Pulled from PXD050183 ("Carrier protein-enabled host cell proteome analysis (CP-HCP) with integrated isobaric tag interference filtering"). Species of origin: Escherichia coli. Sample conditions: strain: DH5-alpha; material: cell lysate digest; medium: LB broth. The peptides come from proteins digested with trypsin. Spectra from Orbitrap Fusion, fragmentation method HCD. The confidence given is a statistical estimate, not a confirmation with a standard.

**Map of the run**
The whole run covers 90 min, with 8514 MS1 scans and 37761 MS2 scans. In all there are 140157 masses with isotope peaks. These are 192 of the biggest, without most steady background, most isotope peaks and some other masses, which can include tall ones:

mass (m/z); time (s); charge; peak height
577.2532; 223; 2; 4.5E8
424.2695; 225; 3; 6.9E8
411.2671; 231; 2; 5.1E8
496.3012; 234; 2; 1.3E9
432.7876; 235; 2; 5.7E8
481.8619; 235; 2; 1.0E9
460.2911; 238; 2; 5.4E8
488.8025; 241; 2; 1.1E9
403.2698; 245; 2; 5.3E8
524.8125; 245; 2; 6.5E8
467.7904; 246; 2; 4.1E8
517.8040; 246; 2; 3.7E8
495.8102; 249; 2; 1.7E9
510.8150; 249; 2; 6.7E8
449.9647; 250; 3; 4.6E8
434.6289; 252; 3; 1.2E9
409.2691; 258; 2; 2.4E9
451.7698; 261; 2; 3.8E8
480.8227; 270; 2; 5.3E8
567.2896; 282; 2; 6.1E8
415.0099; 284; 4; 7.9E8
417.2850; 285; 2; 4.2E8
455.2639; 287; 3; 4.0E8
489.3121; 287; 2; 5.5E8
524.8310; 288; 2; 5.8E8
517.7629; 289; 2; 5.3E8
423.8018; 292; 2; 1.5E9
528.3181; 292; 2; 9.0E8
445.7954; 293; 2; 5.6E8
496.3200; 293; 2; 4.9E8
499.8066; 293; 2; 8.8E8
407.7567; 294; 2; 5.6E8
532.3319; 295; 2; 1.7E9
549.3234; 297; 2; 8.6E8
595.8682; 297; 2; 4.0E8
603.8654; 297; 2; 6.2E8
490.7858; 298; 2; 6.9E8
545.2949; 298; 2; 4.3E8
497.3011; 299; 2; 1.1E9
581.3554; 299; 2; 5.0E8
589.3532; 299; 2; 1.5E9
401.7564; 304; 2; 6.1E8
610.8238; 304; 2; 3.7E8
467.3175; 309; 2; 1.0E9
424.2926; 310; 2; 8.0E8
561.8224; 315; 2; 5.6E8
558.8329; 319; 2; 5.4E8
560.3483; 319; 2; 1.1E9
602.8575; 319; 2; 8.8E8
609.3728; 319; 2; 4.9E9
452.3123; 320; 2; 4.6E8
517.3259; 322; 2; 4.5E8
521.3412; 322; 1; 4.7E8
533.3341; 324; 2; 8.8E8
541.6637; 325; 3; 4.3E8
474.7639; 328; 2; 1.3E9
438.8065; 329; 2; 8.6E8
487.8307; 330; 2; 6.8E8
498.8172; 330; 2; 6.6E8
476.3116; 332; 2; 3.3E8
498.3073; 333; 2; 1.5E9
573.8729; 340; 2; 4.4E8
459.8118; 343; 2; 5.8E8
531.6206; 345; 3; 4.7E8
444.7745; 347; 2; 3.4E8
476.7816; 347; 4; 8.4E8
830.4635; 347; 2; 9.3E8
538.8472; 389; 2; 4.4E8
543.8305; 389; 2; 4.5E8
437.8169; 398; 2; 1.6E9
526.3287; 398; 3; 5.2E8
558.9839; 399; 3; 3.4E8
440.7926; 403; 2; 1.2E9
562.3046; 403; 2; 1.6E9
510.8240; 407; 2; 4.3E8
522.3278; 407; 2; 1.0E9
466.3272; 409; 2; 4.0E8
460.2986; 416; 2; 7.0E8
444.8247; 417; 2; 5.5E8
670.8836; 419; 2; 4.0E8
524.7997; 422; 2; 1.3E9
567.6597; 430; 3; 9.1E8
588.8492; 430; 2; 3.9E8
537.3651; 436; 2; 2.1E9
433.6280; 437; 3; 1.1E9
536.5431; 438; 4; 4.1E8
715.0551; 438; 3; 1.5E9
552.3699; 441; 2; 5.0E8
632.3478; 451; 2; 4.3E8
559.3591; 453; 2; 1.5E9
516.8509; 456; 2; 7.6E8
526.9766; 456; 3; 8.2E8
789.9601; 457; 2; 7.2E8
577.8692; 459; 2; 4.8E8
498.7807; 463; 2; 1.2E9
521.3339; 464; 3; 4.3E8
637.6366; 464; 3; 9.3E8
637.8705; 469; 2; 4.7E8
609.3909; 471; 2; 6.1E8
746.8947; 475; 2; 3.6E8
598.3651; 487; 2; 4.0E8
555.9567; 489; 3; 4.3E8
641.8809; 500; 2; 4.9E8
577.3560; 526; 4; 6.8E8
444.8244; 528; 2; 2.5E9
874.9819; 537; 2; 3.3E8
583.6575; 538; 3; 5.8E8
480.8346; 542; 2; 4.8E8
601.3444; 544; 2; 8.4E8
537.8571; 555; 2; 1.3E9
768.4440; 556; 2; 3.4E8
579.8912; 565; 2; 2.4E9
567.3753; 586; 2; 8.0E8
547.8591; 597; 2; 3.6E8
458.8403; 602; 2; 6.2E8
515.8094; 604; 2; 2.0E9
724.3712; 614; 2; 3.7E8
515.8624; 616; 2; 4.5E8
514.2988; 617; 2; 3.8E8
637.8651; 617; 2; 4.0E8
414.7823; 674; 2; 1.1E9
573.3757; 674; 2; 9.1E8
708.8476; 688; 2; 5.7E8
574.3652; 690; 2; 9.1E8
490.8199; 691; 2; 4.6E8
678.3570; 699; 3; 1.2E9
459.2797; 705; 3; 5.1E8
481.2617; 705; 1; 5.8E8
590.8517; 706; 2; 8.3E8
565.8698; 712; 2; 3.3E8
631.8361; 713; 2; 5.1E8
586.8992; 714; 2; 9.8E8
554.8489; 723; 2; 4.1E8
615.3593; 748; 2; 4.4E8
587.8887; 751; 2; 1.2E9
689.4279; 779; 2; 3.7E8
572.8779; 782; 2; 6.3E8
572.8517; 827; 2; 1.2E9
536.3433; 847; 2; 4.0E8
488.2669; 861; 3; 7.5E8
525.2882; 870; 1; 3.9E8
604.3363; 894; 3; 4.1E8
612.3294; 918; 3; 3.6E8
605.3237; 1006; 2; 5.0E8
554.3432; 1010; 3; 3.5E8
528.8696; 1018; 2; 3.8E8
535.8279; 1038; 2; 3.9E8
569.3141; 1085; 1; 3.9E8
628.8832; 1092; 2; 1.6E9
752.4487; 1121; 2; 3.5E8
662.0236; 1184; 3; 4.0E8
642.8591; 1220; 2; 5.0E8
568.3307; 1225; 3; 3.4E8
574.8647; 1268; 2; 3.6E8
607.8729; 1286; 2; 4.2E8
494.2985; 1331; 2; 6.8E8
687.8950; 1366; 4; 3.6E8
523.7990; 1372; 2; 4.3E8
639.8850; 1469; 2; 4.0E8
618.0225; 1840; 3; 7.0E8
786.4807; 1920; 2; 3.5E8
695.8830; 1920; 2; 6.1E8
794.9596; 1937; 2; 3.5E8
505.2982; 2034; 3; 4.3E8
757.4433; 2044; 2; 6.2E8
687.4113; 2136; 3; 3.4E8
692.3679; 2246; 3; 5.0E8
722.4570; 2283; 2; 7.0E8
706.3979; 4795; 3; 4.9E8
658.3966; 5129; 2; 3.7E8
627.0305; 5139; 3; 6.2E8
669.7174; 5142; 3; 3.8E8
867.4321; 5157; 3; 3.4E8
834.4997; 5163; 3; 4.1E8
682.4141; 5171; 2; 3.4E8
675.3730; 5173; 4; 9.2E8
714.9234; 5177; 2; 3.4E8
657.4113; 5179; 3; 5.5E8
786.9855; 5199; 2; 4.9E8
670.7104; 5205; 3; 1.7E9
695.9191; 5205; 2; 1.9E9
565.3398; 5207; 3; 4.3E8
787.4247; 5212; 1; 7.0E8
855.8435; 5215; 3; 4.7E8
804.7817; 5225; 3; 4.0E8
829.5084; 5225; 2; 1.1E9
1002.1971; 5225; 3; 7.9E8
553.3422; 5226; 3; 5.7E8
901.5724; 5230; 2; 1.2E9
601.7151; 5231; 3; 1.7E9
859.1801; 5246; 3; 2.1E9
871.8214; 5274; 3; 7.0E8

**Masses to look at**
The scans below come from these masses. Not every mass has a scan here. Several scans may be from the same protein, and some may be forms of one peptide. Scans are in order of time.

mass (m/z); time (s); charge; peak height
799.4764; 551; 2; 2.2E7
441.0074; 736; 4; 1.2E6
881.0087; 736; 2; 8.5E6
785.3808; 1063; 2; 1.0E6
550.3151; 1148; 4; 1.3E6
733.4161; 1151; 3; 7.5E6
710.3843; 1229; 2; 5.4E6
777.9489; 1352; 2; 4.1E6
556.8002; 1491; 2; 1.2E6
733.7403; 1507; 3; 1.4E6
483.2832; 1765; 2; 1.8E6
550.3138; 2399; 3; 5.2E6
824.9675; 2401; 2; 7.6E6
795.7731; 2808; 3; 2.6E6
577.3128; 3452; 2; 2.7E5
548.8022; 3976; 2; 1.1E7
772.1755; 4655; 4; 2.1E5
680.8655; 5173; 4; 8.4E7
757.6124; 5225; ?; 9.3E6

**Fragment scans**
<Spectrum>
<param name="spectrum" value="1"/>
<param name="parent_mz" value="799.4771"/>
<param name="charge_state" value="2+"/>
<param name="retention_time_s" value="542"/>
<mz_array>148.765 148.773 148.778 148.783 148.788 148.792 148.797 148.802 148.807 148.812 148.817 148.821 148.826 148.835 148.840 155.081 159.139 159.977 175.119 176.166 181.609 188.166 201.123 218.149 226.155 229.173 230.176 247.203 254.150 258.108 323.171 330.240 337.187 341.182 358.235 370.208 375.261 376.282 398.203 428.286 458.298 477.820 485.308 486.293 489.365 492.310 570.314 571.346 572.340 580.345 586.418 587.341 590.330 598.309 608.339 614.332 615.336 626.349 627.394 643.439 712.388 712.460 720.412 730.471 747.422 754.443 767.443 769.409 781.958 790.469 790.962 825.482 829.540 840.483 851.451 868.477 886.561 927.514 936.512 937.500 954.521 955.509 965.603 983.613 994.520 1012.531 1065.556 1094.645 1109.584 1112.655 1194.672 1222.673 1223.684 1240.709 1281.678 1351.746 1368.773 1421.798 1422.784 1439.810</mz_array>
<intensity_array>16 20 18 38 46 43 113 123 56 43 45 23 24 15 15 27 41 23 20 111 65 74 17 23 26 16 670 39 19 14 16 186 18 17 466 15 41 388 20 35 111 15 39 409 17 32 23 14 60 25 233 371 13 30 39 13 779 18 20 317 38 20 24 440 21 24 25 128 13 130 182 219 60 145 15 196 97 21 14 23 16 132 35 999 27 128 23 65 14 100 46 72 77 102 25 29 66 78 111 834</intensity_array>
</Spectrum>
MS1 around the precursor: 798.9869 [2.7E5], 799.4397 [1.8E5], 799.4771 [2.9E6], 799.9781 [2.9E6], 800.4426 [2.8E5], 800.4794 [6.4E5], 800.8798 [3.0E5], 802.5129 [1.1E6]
Best match: (+229.16)-QQEPGVSGPLK(+229.16)
Estimated confidence: 99%
Could also be: none
Assignments: 155.08 (int PG); 254.15 (int PGV); 258.11 (int QE); 330.24 (a1); 341.18 (int PGVS); 358.24 (b1); 376.28 (y1); 398.20 (int PGVSG); 458.30 (a2); 486.29 (b2); 489.37 (y2); 492.31 (y8++); 586.42 (y3); 587.34 (a3); 598.31 (b3-NH3); 615.34 (b3); 643.44 (y4); 712.39 (b4); 712.46 (y5-H2O); 730.47 (y5); 769.41 (b5); 790.47 (parent-H2O++); 790.96 (parent-NH3++); 829.54 (y6); 840.48 (a6); 851.45 (b6-NH3); 868.48 (b6); 886.56 (y7); 927.51 (a7); 937.50 (b7-H2O); 955.51 (b7); 965.60 (y8-H2O); 983.61 (y8); 994.52 (b8-H2O); 1012.53 (b8); 1094.65 (y9-H2O); 1109.58 (b9); 1112.66 (y9); 1194.67 (a10); 1222.67 (b10); 1223.68 (y10-NH3); 1240.71 (y10)

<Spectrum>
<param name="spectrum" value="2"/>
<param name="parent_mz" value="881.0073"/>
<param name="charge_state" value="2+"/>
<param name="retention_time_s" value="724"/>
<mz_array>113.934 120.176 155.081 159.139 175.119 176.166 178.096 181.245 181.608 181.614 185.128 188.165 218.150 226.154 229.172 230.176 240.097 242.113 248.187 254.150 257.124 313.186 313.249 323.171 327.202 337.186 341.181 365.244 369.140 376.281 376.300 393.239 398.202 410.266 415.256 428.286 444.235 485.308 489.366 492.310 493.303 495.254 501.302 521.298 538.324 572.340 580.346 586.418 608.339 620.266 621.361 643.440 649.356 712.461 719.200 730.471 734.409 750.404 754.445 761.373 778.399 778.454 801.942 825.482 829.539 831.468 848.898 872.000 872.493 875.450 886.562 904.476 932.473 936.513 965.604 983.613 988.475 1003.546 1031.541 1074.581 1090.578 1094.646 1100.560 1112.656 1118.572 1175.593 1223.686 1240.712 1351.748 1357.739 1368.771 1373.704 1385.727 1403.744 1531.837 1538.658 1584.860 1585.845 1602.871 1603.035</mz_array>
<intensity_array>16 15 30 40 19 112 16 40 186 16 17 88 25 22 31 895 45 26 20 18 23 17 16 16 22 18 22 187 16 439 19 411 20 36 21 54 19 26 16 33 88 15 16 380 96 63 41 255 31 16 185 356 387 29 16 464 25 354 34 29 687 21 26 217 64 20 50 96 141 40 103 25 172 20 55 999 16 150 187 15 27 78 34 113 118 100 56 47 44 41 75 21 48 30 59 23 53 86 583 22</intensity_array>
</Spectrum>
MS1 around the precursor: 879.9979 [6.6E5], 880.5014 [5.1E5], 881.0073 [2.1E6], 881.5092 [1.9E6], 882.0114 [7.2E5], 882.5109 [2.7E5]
Relative to scan 1, the neutral mass is about 163.06 Da heavier. The peaks in common include scan 1's y4, y5, y6, y7, y8, y8++, y9 and y10. Shifted by that mass: scan 1's b1 to 521.30 (b2 here), b2 to 649.36 (b3 here), b3 to 778.40 (b4 here), b4 to 875.45 (b5 here), b5 to 932.47 (b6 here).
Best match: (+229.16)-YQQEPGVSGPLK(+229.16)
Estimated confidence: 99%
Could also be: none
Assignments: 155.08 (int PG); 242.11 (int SGP); 254.15 (int PGV); 257.12 (int QQ); 341.18 (int PGVS); 365.24 (a1); 376.28 (y1); 393.24 (b1); 398.20 (int PGVSG); 489.37 (y2); 492.31 (y8++); 493.30 (a2); 521.30 (b2); 586.42 (y3); 621.36 (a3); 643.44 (y4); 649.36 (b3); 712.46 (y5-H2O); 730.47 (y5); 750.40 (a4); 761.37 (b4-NH3); 778.40 (b4); 829.54 (y6); 872.00 (parent-H2O++); 872.49 (parent-NH3++); 875.45 (b5); 886.56 (y7); 904.48 (a6); 932.47 (b6); 965.60 (y8-H2O); 983.61 (y8); 1003.55 (a7); 1031.54 (b7); 1090.58 (a8); 1094.65 (y9-H2O); 1100.56 (b8-H2O); 1112.66 (y9); 1118.57 (b8); 1175.59 (b9); 1223.69 (y10-NH3); 1240.71 (y10); 1351.75 (y11-NH3); 1357.74 (a11); 1368.77 (y11); 1385.73 (b11)

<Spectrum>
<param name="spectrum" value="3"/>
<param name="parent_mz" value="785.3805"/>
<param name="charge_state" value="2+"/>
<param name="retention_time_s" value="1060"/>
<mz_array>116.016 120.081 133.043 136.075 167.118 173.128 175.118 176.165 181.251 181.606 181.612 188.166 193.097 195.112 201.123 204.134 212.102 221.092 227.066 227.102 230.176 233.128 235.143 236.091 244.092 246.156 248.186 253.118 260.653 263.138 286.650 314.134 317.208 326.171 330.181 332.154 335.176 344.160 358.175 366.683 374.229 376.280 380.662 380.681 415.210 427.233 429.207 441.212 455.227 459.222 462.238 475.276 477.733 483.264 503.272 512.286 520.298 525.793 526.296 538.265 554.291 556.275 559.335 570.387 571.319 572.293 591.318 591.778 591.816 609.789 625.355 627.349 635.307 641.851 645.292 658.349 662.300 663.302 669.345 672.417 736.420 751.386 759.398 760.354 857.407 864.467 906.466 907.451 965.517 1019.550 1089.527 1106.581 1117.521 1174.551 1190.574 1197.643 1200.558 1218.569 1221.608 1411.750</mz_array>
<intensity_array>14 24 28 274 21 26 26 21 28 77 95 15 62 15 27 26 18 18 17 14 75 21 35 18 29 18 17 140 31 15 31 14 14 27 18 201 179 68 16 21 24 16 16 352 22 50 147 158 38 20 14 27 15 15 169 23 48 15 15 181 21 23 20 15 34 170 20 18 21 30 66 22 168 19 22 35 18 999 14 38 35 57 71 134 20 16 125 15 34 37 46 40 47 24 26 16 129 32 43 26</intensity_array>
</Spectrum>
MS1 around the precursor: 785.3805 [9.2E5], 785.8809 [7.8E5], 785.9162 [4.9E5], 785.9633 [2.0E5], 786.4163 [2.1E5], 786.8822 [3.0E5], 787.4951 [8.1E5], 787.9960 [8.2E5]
Best match: (+229.16)-SGEC(+57.02)PPPYTVYA
Estimated confidence: 99%
Could also be: none
Assignments: 133.04 (imm(C(cam))); 136.08 (imm(Y)); 253.12 (y2); 317.21 (b1); 374.23 (b2); 475.28 (a3); 503.27 (b3); 635.31 (a4); 645.29 (b4-H2O); 663.30 (b4); 760.35 (b5); 857.41 (b6); 907.45 (y8); 1089.53 (a8); 1117.52 (b8); 1190.57 (a9); 1200.56 (b9-H2O); 1218.57 (b9)

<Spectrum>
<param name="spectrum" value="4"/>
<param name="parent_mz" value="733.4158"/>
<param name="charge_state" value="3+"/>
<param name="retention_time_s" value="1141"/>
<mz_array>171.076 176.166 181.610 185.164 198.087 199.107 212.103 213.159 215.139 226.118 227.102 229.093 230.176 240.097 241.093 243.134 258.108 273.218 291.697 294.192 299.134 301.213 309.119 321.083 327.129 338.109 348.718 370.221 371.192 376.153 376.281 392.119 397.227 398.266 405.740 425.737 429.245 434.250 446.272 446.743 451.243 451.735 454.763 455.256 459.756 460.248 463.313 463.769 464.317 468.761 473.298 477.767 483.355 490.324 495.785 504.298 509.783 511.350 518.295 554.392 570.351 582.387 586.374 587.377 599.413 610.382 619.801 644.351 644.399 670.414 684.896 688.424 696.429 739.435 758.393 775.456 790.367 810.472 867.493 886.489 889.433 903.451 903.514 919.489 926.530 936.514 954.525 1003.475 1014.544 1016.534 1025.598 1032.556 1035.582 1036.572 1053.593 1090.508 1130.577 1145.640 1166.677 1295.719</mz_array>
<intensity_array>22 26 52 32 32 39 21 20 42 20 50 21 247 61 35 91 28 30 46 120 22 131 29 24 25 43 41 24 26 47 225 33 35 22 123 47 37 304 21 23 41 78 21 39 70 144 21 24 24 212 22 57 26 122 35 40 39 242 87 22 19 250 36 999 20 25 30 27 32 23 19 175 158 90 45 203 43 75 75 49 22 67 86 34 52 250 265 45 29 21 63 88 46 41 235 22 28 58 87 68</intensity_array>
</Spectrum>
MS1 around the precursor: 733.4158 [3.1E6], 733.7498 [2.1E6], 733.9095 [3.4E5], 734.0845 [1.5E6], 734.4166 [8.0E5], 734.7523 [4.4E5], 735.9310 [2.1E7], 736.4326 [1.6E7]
Best match: (+229.16)-APLANNGSVLEQSTPNK(+229.16)
Estimated confidence: 99%
Could also be: none
Assignments: 185.16 (int VL-CO); 199.11 (int TP); 212.10 (int PN); 213.16 (int VL); 215.14 (int LE-CO); 229.09 (int NN); 240.10 (int EQ-H2O); 243.13 (int LE); 258.11 (int EQ); 273.22 (a1); 294.19 (y3++); 301.21 (b1); 376.28 (y1); 398.27 (b2); 473.30 (y2-NH3); 483.36 (a3); 490.32 (y2); 511.35 (b3); 554.39 (a4); 570.35 (y3-NH3); 582.39 (b4); 587.38 (y3); 670.41 (y4-H2O); 688.42 (y4); 696.43 (b5); 775.46 (y5); 810.47 (b6); 867.49 (b7); 886.49 (y6-NH3); 903.51 (y6); 926.53 (a8); 936.51 (b8-H2O); 954.53 (b8); 1014.54 (y7-H2O); 1025.60 (a9); 1032.56 (y7); 1035.58 (b9-H2O); 1036.57 (b9-NH3); 1053.59 (b9); 1145.64 (y8); 1166.68 (b10); 1295.72 (b11)

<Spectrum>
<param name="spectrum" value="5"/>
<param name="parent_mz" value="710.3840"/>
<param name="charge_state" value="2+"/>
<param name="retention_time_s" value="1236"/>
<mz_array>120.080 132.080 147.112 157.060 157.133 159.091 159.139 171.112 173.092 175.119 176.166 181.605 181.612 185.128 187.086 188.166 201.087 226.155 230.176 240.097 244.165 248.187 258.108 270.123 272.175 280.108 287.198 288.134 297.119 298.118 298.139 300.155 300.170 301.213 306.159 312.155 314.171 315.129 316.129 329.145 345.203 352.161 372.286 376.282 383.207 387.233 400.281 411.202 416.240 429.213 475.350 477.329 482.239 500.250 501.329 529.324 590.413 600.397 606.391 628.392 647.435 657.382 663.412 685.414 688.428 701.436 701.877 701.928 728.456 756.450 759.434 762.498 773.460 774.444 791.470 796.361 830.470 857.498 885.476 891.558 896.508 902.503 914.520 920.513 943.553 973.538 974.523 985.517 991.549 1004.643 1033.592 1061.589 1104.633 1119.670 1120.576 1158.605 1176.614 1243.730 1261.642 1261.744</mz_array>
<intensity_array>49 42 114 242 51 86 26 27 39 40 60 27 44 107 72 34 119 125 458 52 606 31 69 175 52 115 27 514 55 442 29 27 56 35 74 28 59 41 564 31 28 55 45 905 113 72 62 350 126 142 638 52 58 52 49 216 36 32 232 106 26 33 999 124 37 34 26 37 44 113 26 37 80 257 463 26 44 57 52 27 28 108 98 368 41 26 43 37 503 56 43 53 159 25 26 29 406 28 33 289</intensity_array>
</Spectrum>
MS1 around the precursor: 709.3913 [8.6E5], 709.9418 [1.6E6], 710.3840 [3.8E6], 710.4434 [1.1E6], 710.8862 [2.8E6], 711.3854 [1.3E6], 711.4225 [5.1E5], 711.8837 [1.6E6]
Best match: EWLAEQGMVK(+229.16)
Estimated confidence: 99%
Could also be: none
Assignments: 157.13 (int LA-CO); 159.09 (imm(W)); 173.09 (int AE-CO); 185.13 (int LA); 201.09 (int AE); 240.10 (int EQ-H2O); 258.11 (int EQ); 272.18 (int WL-CO); 288.13 (a2); 297.12 (int EQG-H2O); 298.12 (b2-H2O); 300.17 (int WL); 314.17 (int LAE); 315.13 (int EQG); 316.13 (b2); 329.15 (int AEQ); 376.28 (y1); 411.20 (b3-H2O); 429.21 (b3); 475.35 (y2); 482.24 (b4-H2O); 500.25 (b4); 606.39 (y3); 663.41 (y4); 701.88 (parent-NH3++); 774.44 (y5-NH3); 791.47 (y5); 796.36 (b7-H2O); 902.50 (y6-H2O); 920.51 (y6); 973.54 (y7-H2O); 974.52 (y7-NH3); 991.55 (y7); 1104.63 (y8)

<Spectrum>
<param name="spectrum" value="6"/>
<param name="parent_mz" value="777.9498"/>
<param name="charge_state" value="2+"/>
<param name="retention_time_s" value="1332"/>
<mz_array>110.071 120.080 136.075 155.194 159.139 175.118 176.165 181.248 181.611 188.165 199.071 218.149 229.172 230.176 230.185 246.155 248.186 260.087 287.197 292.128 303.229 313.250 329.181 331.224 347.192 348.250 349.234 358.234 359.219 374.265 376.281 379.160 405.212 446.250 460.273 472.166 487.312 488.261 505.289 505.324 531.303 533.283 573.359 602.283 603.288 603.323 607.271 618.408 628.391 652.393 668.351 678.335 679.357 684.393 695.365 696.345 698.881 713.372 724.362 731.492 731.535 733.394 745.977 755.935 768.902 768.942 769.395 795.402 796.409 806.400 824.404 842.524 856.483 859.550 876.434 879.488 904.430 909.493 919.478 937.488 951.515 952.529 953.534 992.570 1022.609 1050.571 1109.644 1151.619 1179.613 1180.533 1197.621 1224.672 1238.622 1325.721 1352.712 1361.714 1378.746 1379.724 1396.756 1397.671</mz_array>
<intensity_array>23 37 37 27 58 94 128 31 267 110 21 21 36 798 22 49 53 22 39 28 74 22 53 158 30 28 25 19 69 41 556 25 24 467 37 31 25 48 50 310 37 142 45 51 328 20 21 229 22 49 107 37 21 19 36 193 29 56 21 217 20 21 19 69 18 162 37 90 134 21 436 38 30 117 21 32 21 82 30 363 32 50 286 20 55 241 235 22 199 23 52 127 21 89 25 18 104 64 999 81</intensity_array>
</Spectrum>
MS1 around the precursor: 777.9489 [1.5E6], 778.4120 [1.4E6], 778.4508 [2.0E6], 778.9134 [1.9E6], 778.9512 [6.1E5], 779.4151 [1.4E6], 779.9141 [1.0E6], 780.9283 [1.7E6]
Best match: (+229.16)-TDSYQLLEK(+229.16)
Estimated confidence: 99%
Could also be: none
Assignments: 136.08 (imm(Y)); 292.13 (int YQ); 303.23 (a1); 331.22 (b1); 376.28 (y1); 446.25 (b2); 487.31 (y2-H2O); 505.29 (a3); 505.32 (y2); 533.28 (b3); 618.41 (y3); 668.35 (a4); 678.34 (b4-H2O); 696.35 (b4); 731.49 (y4); 768.94 (parent-H2O++); 796.41 (a5); 806.40 (b5-H2O); 824.40 (b5); 842.52 (y5-NH3); 859.55 (y5); 909.49 (a6); 919.48 (b6-H2O); 937.49 (b6); 1022.61 (y6); 1050.57 (b7); 1109.64 (y7); 1151.62 (a8); 1179.61 (b8); 1224.67 (y8)

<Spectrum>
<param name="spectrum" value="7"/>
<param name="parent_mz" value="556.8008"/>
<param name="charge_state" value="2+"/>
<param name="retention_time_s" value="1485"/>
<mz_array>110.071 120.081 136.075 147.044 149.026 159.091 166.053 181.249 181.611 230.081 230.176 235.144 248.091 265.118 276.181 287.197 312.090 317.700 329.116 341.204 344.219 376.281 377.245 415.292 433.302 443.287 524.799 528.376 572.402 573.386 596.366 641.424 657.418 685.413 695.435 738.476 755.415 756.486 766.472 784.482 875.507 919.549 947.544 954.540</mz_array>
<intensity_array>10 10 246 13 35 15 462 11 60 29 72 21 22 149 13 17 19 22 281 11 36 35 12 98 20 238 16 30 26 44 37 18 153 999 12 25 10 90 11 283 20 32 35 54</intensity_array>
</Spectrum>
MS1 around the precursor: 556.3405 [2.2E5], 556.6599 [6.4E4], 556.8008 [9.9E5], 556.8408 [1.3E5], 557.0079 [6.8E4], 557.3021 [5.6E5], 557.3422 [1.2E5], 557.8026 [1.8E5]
Best match: (+229.16)-GGVLEVYM(+15.99)
Estimated confidence: 99%
Could also be: none
Assignments: 136.08 (imm(Y)); 166.05 (y1); 265.12 (y2-CH4SO); 287.20 (b1); 329.12 (y2); 344.22 (b2); 415.29 (a3); 443.29 (b3); 524.80 (parent-CH4SO++); 657.42 (a5); 685.41 (b5); 756.49 (a6); 766.47 (b6-H2O); 784.48 (b6); 919.55 (a7); 947.54 (b7)

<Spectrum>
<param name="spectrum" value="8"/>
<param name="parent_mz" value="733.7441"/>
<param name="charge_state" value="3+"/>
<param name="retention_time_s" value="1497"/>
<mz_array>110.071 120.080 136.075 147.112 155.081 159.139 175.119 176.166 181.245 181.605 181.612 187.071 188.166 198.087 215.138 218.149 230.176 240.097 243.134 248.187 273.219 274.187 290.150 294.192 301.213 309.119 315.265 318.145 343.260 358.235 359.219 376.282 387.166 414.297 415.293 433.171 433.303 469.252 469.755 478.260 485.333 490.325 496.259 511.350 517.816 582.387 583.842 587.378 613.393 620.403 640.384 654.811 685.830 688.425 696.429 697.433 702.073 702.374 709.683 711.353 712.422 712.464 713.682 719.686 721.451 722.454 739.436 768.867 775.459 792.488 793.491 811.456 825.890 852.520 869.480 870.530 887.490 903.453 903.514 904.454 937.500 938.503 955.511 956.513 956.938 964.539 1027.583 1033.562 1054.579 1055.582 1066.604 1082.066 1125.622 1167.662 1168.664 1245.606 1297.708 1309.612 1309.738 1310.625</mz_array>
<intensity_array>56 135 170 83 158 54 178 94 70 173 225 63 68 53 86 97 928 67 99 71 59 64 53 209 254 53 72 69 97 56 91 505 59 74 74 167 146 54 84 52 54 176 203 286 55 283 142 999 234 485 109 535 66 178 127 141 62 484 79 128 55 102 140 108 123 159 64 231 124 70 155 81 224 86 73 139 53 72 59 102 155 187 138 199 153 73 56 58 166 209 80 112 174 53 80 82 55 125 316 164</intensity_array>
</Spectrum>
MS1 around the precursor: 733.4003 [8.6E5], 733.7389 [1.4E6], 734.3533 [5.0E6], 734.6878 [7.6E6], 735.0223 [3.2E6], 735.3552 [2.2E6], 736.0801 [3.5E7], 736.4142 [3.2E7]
Relative to scan 4, this peptide measures about 0.98 Da heavier. Recurring here: that scan's b5, y1, y2, y3, y3++, y4, y5 and y6. Moved by the same mass: that scan's b6 to 811.46, b8 to 955.51, b9 to 1054.58, b10 to 1167.66.
Best match: (+229.16)-APLANN(+0.98)GSVLEQSTPNK(+229.16)
Estimated confidence: 98%
Could also be: none
Assignments: 273.22 (a1); 294.19 (y3++); 301.21 (b1); 376.28 (y1); 490.33 (y2); 511.35 (b3); 582.39 (b4); 587.38 (y3); 688.43 (y4); 696.43 (b5); 775.46 (y5); 811.46 (b6); 903.51 (y6); 937.50 (b8-H2O); 955.51 (b8); 1054.58 (b9); 1055.58 (b9 isotope); 1167.66 (b10)

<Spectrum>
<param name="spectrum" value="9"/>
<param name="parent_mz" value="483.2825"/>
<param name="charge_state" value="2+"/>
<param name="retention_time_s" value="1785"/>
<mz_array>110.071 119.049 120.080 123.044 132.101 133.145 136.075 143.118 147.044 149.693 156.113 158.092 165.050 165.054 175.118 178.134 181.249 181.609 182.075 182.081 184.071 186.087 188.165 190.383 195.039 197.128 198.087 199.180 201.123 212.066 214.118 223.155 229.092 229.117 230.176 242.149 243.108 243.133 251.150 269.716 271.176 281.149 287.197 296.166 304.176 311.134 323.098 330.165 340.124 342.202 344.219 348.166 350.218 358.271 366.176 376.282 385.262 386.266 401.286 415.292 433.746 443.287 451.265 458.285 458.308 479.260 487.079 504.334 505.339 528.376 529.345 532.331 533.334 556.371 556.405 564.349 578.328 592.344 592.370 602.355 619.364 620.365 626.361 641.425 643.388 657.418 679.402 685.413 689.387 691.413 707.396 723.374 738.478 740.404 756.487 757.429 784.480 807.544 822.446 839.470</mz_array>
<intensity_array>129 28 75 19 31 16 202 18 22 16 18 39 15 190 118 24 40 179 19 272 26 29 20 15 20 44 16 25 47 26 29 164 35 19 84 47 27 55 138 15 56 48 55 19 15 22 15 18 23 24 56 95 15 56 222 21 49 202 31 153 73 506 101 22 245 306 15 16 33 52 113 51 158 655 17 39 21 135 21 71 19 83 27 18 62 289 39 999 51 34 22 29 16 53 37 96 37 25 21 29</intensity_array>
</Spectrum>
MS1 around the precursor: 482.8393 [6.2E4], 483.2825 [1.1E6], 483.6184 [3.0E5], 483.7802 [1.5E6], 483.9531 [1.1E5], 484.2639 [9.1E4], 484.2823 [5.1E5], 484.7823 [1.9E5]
Compared with scan 7, the neutral mass is about 147.04 Da lighter. Recurring here: scan 7's b1, b2, b3, b5 and b6. Shifted by that mass: scan 7's y2 to 182.08 (y1 here).
Best match: (+229.16)-GGVLEVY
Estimated confidence: 95%
Could also be: none
Assignments: 136.08 (imm(Y)); 182.08 (y1); 281.15 (y2); 287.20 (b1); 344.22 (b2); 415.29 (a3); 443.29 (b3); 528.38 (a4); 556.37 (b4); 657.42 (a5); 685.41 (b5); 756.49 (a6); 784.48 (b6)

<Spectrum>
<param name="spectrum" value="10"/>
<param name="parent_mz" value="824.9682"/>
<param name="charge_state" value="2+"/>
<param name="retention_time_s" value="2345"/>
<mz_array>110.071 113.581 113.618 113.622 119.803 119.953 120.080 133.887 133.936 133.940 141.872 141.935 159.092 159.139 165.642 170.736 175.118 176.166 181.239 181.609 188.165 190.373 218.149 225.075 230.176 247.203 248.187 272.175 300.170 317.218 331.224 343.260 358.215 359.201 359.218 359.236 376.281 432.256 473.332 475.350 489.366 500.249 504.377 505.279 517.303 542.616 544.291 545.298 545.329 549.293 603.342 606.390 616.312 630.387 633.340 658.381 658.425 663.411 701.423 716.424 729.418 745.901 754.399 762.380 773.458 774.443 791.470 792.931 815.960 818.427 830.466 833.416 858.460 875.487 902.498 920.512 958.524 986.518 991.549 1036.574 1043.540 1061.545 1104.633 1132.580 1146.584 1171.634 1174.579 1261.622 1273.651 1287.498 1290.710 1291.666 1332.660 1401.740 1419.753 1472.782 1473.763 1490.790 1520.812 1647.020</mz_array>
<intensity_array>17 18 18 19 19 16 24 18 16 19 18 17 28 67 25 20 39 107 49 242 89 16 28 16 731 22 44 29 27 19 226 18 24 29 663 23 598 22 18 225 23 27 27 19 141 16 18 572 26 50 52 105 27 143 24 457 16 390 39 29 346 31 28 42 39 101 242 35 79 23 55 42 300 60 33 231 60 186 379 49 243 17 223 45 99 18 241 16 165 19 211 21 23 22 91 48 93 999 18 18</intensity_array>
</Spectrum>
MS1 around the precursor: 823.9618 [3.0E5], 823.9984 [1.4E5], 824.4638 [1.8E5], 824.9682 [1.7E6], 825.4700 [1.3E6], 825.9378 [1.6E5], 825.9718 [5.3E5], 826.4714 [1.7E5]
Relative to scan 5, this peptide measures about 229.17 Da heavier. Recurring here: scan 5's y1, y2, y3, y4, y5, y6, y7 and y8. Shifted by that mass: that scan's b2 to 545.30, b3 to 658.38, b4 to 729.42.
Best match: (+229.16)-EWLAEQGMVK(+229.16)
Estimated confidence: 99%
Could also be: none
Assignments: 159.09 (imm(W)); 272.18 (int WL-CO); 300.17 (int WL); 331.22 (a1); 359.22 (b1); 376.28 (y1); 475.35 (y2); 517.30 (a2); 545.30 (b2); 606.39 (y3); 630.39 (a3); 658.38 (b3); 663.41 (y4); 701.42 (a4); 729.42 (b4); 774.44 (y5-NH3); 791.47 (y5); 815.96 (parent-H2O++); 830.47 (a5); 858.46 (b5); 902.50 (y6-H2O); 920.51 (y6); 958.52 (a6); 986.52 (b6); 991.55 (y7); 1043.54 (b7); 1104.63 (y8); 1146.58 (a8); 1174.58 (b8); 1273.65 (b9); 1290.71 (y9)

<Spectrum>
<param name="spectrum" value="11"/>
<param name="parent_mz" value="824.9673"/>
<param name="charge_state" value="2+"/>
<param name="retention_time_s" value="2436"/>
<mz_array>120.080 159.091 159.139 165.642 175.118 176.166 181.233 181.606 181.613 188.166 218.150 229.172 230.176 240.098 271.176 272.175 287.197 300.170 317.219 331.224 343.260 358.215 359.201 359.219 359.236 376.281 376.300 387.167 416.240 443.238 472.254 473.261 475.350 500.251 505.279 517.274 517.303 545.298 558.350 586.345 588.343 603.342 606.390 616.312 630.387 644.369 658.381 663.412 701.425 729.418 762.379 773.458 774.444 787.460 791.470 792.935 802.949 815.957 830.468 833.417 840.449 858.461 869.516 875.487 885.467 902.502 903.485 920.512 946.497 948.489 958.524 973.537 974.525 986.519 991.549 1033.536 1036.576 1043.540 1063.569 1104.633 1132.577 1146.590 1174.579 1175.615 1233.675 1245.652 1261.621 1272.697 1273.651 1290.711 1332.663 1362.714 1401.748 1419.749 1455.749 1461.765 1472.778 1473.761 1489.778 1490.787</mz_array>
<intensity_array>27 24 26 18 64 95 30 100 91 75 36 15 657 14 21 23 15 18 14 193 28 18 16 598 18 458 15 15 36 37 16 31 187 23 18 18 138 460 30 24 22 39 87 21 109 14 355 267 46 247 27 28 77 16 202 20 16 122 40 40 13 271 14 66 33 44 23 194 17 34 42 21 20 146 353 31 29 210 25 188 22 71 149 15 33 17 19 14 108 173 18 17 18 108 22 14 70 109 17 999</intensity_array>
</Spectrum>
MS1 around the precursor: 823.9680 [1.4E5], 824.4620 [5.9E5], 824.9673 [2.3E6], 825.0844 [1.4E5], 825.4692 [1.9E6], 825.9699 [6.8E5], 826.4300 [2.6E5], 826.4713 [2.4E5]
Same precursor as scan 10, but 2 min later. The peaks in common include scan 10's y2, y3, y4, y5, y6, y7, y8 and y9.
Best match: (+229.16)-EWLAEQGMVK(+229.16)
Estimated confidence: 99%
Could also be: none
Assignments: 159.09 (imm(W)); 272.18 (int WL-CO); 300.17 (int WL); 331.22 (a1); 359.22 (b1); 376.28 (y1); 475.35 (y2); 500.25 (int WLAE); 517.30 (a2); 545.30 (b2); 606.39 (y3); 630.39 (a3); 658.38 (b3); 663.41 (y4); 701.43 (a4); 729.42 (b4); 774.44 (y5-NH3); 791.47 (y5); 815.96 (parent-H2O++); 830.47 (a5); 840.45 (b5-H2O); 858.46 (b5); 902.50 (y6-H2O); 903.49 (y6-NH3); 920.51 (y6); 958.52 (a6); 973.54 (y7-H2O); 974.53 (y7-NH3); 986.52 (b6); 991.55 (y7); 1043.54 (b7); 1104.63 (y8); 1146.59 (a8); 1174.58 (b8); 1245.65 (a9); 1272.70 (y9-H2O); 1273.65 (b9); 1290.71 (y9)

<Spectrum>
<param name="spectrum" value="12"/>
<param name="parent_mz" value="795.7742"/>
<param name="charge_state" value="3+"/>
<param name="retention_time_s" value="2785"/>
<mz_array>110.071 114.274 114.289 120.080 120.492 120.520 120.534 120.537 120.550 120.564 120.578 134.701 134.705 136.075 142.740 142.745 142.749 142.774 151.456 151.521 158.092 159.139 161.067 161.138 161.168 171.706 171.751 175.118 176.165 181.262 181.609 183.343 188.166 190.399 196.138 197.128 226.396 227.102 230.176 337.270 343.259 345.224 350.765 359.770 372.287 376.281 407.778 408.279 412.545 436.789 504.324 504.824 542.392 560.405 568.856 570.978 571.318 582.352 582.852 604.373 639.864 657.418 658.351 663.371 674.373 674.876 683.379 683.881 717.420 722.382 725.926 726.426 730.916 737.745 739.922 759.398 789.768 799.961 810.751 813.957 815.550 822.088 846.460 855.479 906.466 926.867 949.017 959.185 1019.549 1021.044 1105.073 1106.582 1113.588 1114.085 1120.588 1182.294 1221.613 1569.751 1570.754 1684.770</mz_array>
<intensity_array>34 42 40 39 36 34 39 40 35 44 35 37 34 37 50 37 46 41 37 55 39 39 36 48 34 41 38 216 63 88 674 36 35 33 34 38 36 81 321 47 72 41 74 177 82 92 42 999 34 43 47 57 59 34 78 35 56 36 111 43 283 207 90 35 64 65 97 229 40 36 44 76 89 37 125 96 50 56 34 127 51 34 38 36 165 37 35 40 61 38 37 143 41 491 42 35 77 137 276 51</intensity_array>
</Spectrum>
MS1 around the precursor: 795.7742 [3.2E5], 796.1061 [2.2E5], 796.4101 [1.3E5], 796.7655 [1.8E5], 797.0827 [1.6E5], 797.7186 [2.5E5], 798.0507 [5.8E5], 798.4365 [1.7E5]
Best match: (+229.16)-LK(+229.16)N(+0.98)GYQDSLFTSPEVAR with an M+1 precursor
Estimated confidence: 90%
Could also be: none
Assignments: 120.08 (imm(F)); 136.08 (imm(Y)); 158.09 (y1-NH3); 175.12 (y1); 343.26 (b1); 345.22 (y3); 350.77 (b2++); 408.28 (b3++); 436.79 (b4++); 571.32 (y5); 582.35 (b6++); 582.85 (b6++ isotope); 639.86 (b7++); 658.35 (y6); 674.37 (b8-H2O++); 674.88 (b8-H2O++ isotope); 683.38 (b8++); 683.88 (b8++ isotope); 730.92 (b9-H2O++); 739.92 (b9++); 759.40 (y7); 789.77 (parent-NH3+++); 815.55 (b3); 906.47 (y8); 1019.55 (y9); 1106.58 (y10); 1221.61 (y11); 1569.75 (y14); 1570.75 (y14 isotope); 1684.77 (y15)

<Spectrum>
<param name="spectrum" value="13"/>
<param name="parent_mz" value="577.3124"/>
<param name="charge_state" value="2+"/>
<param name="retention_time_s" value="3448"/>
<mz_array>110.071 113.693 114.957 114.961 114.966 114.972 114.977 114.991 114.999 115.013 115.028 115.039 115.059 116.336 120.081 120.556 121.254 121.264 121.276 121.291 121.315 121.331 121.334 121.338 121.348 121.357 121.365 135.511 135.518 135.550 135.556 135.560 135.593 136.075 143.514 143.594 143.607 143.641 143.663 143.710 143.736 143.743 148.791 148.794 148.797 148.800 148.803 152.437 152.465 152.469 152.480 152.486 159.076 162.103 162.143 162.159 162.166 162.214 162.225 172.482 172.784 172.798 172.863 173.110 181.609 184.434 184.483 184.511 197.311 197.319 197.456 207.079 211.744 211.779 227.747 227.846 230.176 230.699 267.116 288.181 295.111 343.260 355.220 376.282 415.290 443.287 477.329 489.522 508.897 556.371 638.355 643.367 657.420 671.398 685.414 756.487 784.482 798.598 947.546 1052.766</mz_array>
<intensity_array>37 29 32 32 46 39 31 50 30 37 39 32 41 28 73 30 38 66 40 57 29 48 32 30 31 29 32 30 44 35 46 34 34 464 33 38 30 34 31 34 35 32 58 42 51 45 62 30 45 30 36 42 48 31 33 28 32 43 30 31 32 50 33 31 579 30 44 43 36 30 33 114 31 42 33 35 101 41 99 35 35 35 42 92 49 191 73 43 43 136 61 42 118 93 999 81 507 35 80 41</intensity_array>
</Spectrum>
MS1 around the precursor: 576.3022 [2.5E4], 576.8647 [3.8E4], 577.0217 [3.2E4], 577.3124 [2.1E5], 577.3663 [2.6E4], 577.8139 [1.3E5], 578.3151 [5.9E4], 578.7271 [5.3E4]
Compared with scan 9, this peptide measures about 188.06 Da heavier. Shared peaks include scan 9's b3, b4, b5 and b6.
Best match: (+229.16)-GGVLEVYMG
Estimated confidence: 90%
Could also be: none
Assignments: 136.08 (imm(Y)); 207.08 (y2); 415.29 (a3); 443.29 (b3); 556.37 (b4); 657.42 (a5); 685.41 (b5); 756.49 (a6); 784.48 (b6); 947.55 (b7)

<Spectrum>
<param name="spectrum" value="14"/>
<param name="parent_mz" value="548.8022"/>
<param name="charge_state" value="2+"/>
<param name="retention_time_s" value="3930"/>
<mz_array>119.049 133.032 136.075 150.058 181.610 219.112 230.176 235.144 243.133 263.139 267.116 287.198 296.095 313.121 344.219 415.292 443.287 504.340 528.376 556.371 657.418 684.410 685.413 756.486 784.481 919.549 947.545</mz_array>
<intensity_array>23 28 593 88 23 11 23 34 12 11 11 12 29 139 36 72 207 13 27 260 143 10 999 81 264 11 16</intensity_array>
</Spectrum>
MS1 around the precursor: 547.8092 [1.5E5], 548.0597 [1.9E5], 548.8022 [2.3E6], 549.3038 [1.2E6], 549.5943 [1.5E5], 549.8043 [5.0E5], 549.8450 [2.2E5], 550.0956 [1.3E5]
Against scan 7, the neutral mass is about 16.00 Da lighter. Recurring here: that scan's b1, b2, b3, b5, b6 and b7. Moved by the same mass: that scan's y1 to 150.06, y2 to 313.12.
Best match: (+229.16)-GGVLEVYM
Estimated confidence: 99%
Could also be: none
Assignments: 136.08 (imm(Y)); 150.06 (y1); 235.14 (int VY-CO); 243.13 (int LE); 263.14 (int VY); 287.20 (b1); 313.12 (y2); 344.22 (b2); 415.29 (a3); 443.29 (b3); 528.38 (a4); 556.37 (b4); 657.42 (a5); 685.41 (b5); 756.49 (a6); 784.48 (b6); 919.55 (a7); 947.55 (b7)

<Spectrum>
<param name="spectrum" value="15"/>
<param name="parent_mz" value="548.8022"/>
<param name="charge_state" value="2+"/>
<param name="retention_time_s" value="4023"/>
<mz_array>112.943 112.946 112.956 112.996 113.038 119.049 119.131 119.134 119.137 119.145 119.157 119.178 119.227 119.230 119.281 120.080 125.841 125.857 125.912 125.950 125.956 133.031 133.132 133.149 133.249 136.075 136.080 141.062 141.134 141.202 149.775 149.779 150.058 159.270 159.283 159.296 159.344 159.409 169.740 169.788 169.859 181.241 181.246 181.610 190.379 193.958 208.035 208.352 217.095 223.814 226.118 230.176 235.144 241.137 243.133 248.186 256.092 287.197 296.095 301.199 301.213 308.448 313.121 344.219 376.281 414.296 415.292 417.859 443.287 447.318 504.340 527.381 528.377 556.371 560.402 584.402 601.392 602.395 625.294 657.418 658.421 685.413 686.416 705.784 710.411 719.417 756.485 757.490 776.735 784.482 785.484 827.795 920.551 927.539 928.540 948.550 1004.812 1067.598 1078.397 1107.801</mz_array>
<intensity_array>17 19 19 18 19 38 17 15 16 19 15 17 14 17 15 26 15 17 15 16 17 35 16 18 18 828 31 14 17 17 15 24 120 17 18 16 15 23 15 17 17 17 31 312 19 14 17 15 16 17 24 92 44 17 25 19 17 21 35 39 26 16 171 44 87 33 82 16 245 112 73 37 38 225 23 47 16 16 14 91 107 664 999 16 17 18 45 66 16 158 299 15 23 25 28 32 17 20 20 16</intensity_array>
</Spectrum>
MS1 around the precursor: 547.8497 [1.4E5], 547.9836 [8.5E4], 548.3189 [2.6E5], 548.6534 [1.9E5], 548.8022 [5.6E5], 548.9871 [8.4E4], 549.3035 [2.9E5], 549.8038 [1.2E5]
The same precursor as scan 14, but 2 min later. Recurring here: that scan's b1, b2, b3, b4, b5, b6, y1 and y2.
Best match: (+229.16)-GGVLEVYM
Estimated confidence: 99%
Could also be: none
Assignments: 136.08 (imm(Y)); 150.06 (y1); 287.20 (b1); 313.12 (y2); 344.22 (b2); 415.29 (a3); 443.29 (b3); 528.38 (a4); 556.37 (b4); 657.42 (a5); 685.41 (b5); 756.49 (a6); 784.48 (b6)

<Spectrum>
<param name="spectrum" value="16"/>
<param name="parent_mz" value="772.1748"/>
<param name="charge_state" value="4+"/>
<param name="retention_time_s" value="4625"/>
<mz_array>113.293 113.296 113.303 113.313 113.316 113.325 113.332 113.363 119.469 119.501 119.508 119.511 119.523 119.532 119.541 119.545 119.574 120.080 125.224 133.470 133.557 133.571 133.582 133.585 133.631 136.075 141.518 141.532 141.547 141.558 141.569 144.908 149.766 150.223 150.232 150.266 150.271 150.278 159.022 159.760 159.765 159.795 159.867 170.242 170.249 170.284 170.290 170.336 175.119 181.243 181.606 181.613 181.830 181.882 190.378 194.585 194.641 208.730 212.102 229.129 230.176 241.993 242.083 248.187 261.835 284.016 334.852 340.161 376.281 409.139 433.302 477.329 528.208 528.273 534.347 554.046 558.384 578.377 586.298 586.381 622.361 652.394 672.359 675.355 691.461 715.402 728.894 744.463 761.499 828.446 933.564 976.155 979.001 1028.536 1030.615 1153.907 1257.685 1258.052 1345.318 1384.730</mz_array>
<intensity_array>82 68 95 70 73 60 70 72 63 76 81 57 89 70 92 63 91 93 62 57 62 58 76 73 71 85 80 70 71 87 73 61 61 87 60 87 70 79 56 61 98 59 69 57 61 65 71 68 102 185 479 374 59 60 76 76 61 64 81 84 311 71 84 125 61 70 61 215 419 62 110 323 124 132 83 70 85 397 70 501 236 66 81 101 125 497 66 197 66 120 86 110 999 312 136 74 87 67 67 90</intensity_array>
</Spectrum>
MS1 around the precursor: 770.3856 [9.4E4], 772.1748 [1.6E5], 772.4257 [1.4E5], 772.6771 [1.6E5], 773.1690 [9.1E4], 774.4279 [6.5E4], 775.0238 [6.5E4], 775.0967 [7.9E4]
Best match: (+229.16)-EQSTPNK(+229.16)WPEWDVPGGQLTTK(+229.16)
Estimated confidence: 99%
Could also be: none
Assignments: 340.16 (int PGGQ); 376.28 (y1); 477.33 (y2); 578.38 (y3); 622.36 (b7++); 675.36 (b4); 691.46 (y4); 715.40 (b8++); 828.45 (b10++); 933.56 (y7); 979.00 (b12++); 1028.54 (b13++); 1030.62 (y8)

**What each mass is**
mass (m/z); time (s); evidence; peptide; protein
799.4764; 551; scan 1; (+229.16)-QQEPGVSGPLK(+229.16); agp
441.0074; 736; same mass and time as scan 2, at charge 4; (+229.16)-YQQEPGVSGPLK(+229.16); agp
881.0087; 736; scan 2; (+229.16)-YQQEPGVSGPLK(+229.16); agp
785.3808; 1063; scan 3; (+229.16)-SGEC(+57.02)PPPYTVYA; agp
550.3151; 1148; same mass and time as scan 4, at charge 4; (+229.16)-APLANNGSVLEQSTPNK(+229.16); agp
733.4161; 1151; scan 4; (+229.16)-APLANNGSVLEQSTPNK(+229.16); agp
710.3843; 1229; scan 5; EWLAEQGMVK(+229.16); agp
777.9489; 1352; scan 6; (+229.16)-TDSYQLLEK(+229.16); agp
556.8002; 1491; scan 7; (+229.16)-GGVLEVYM(+15.99); agp
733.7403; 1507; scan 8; (+229.16)-APLANN(+0.98)GSVLEQSTPNK(+229.16); agp
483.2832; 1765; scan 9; (+229.16)-GGVLEVY; agp
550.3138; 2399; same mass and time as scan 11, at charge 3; (+229.16)-EWLAEQGMVK(+229.16); agp
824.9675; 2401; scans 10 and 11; (+229.16)-EWLAEQGMVK(+229.16); agp
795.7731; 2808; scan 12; (+229.16)-LK(+229.16)N(+0.98)GYQDSLFTSPEVAR with an M+1 precursor; agp
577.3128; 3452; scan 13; (+229.16)-GGVLEVYMG; agp
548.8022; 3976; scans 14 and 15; (+229.16)-GGVLEVYM; agp
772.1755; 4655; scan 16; (+229.16)-EQSTPNK(+229.16)WPEWDVPGGQLTTK(+229.16); agp
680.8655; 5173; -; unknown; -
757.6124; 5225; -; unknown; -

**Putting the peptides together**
- Scans 1, 2, 3, 4, 5, 6, 7, 8, 9, 10, 11, 12, 13, 14, 15 and 16: 11 peptides of Glucose-1-phosphatase (agp, P19926). These scans cover residues 44-83, 88-109, 178-186, 215-226 and 265-281 of its 413 residues.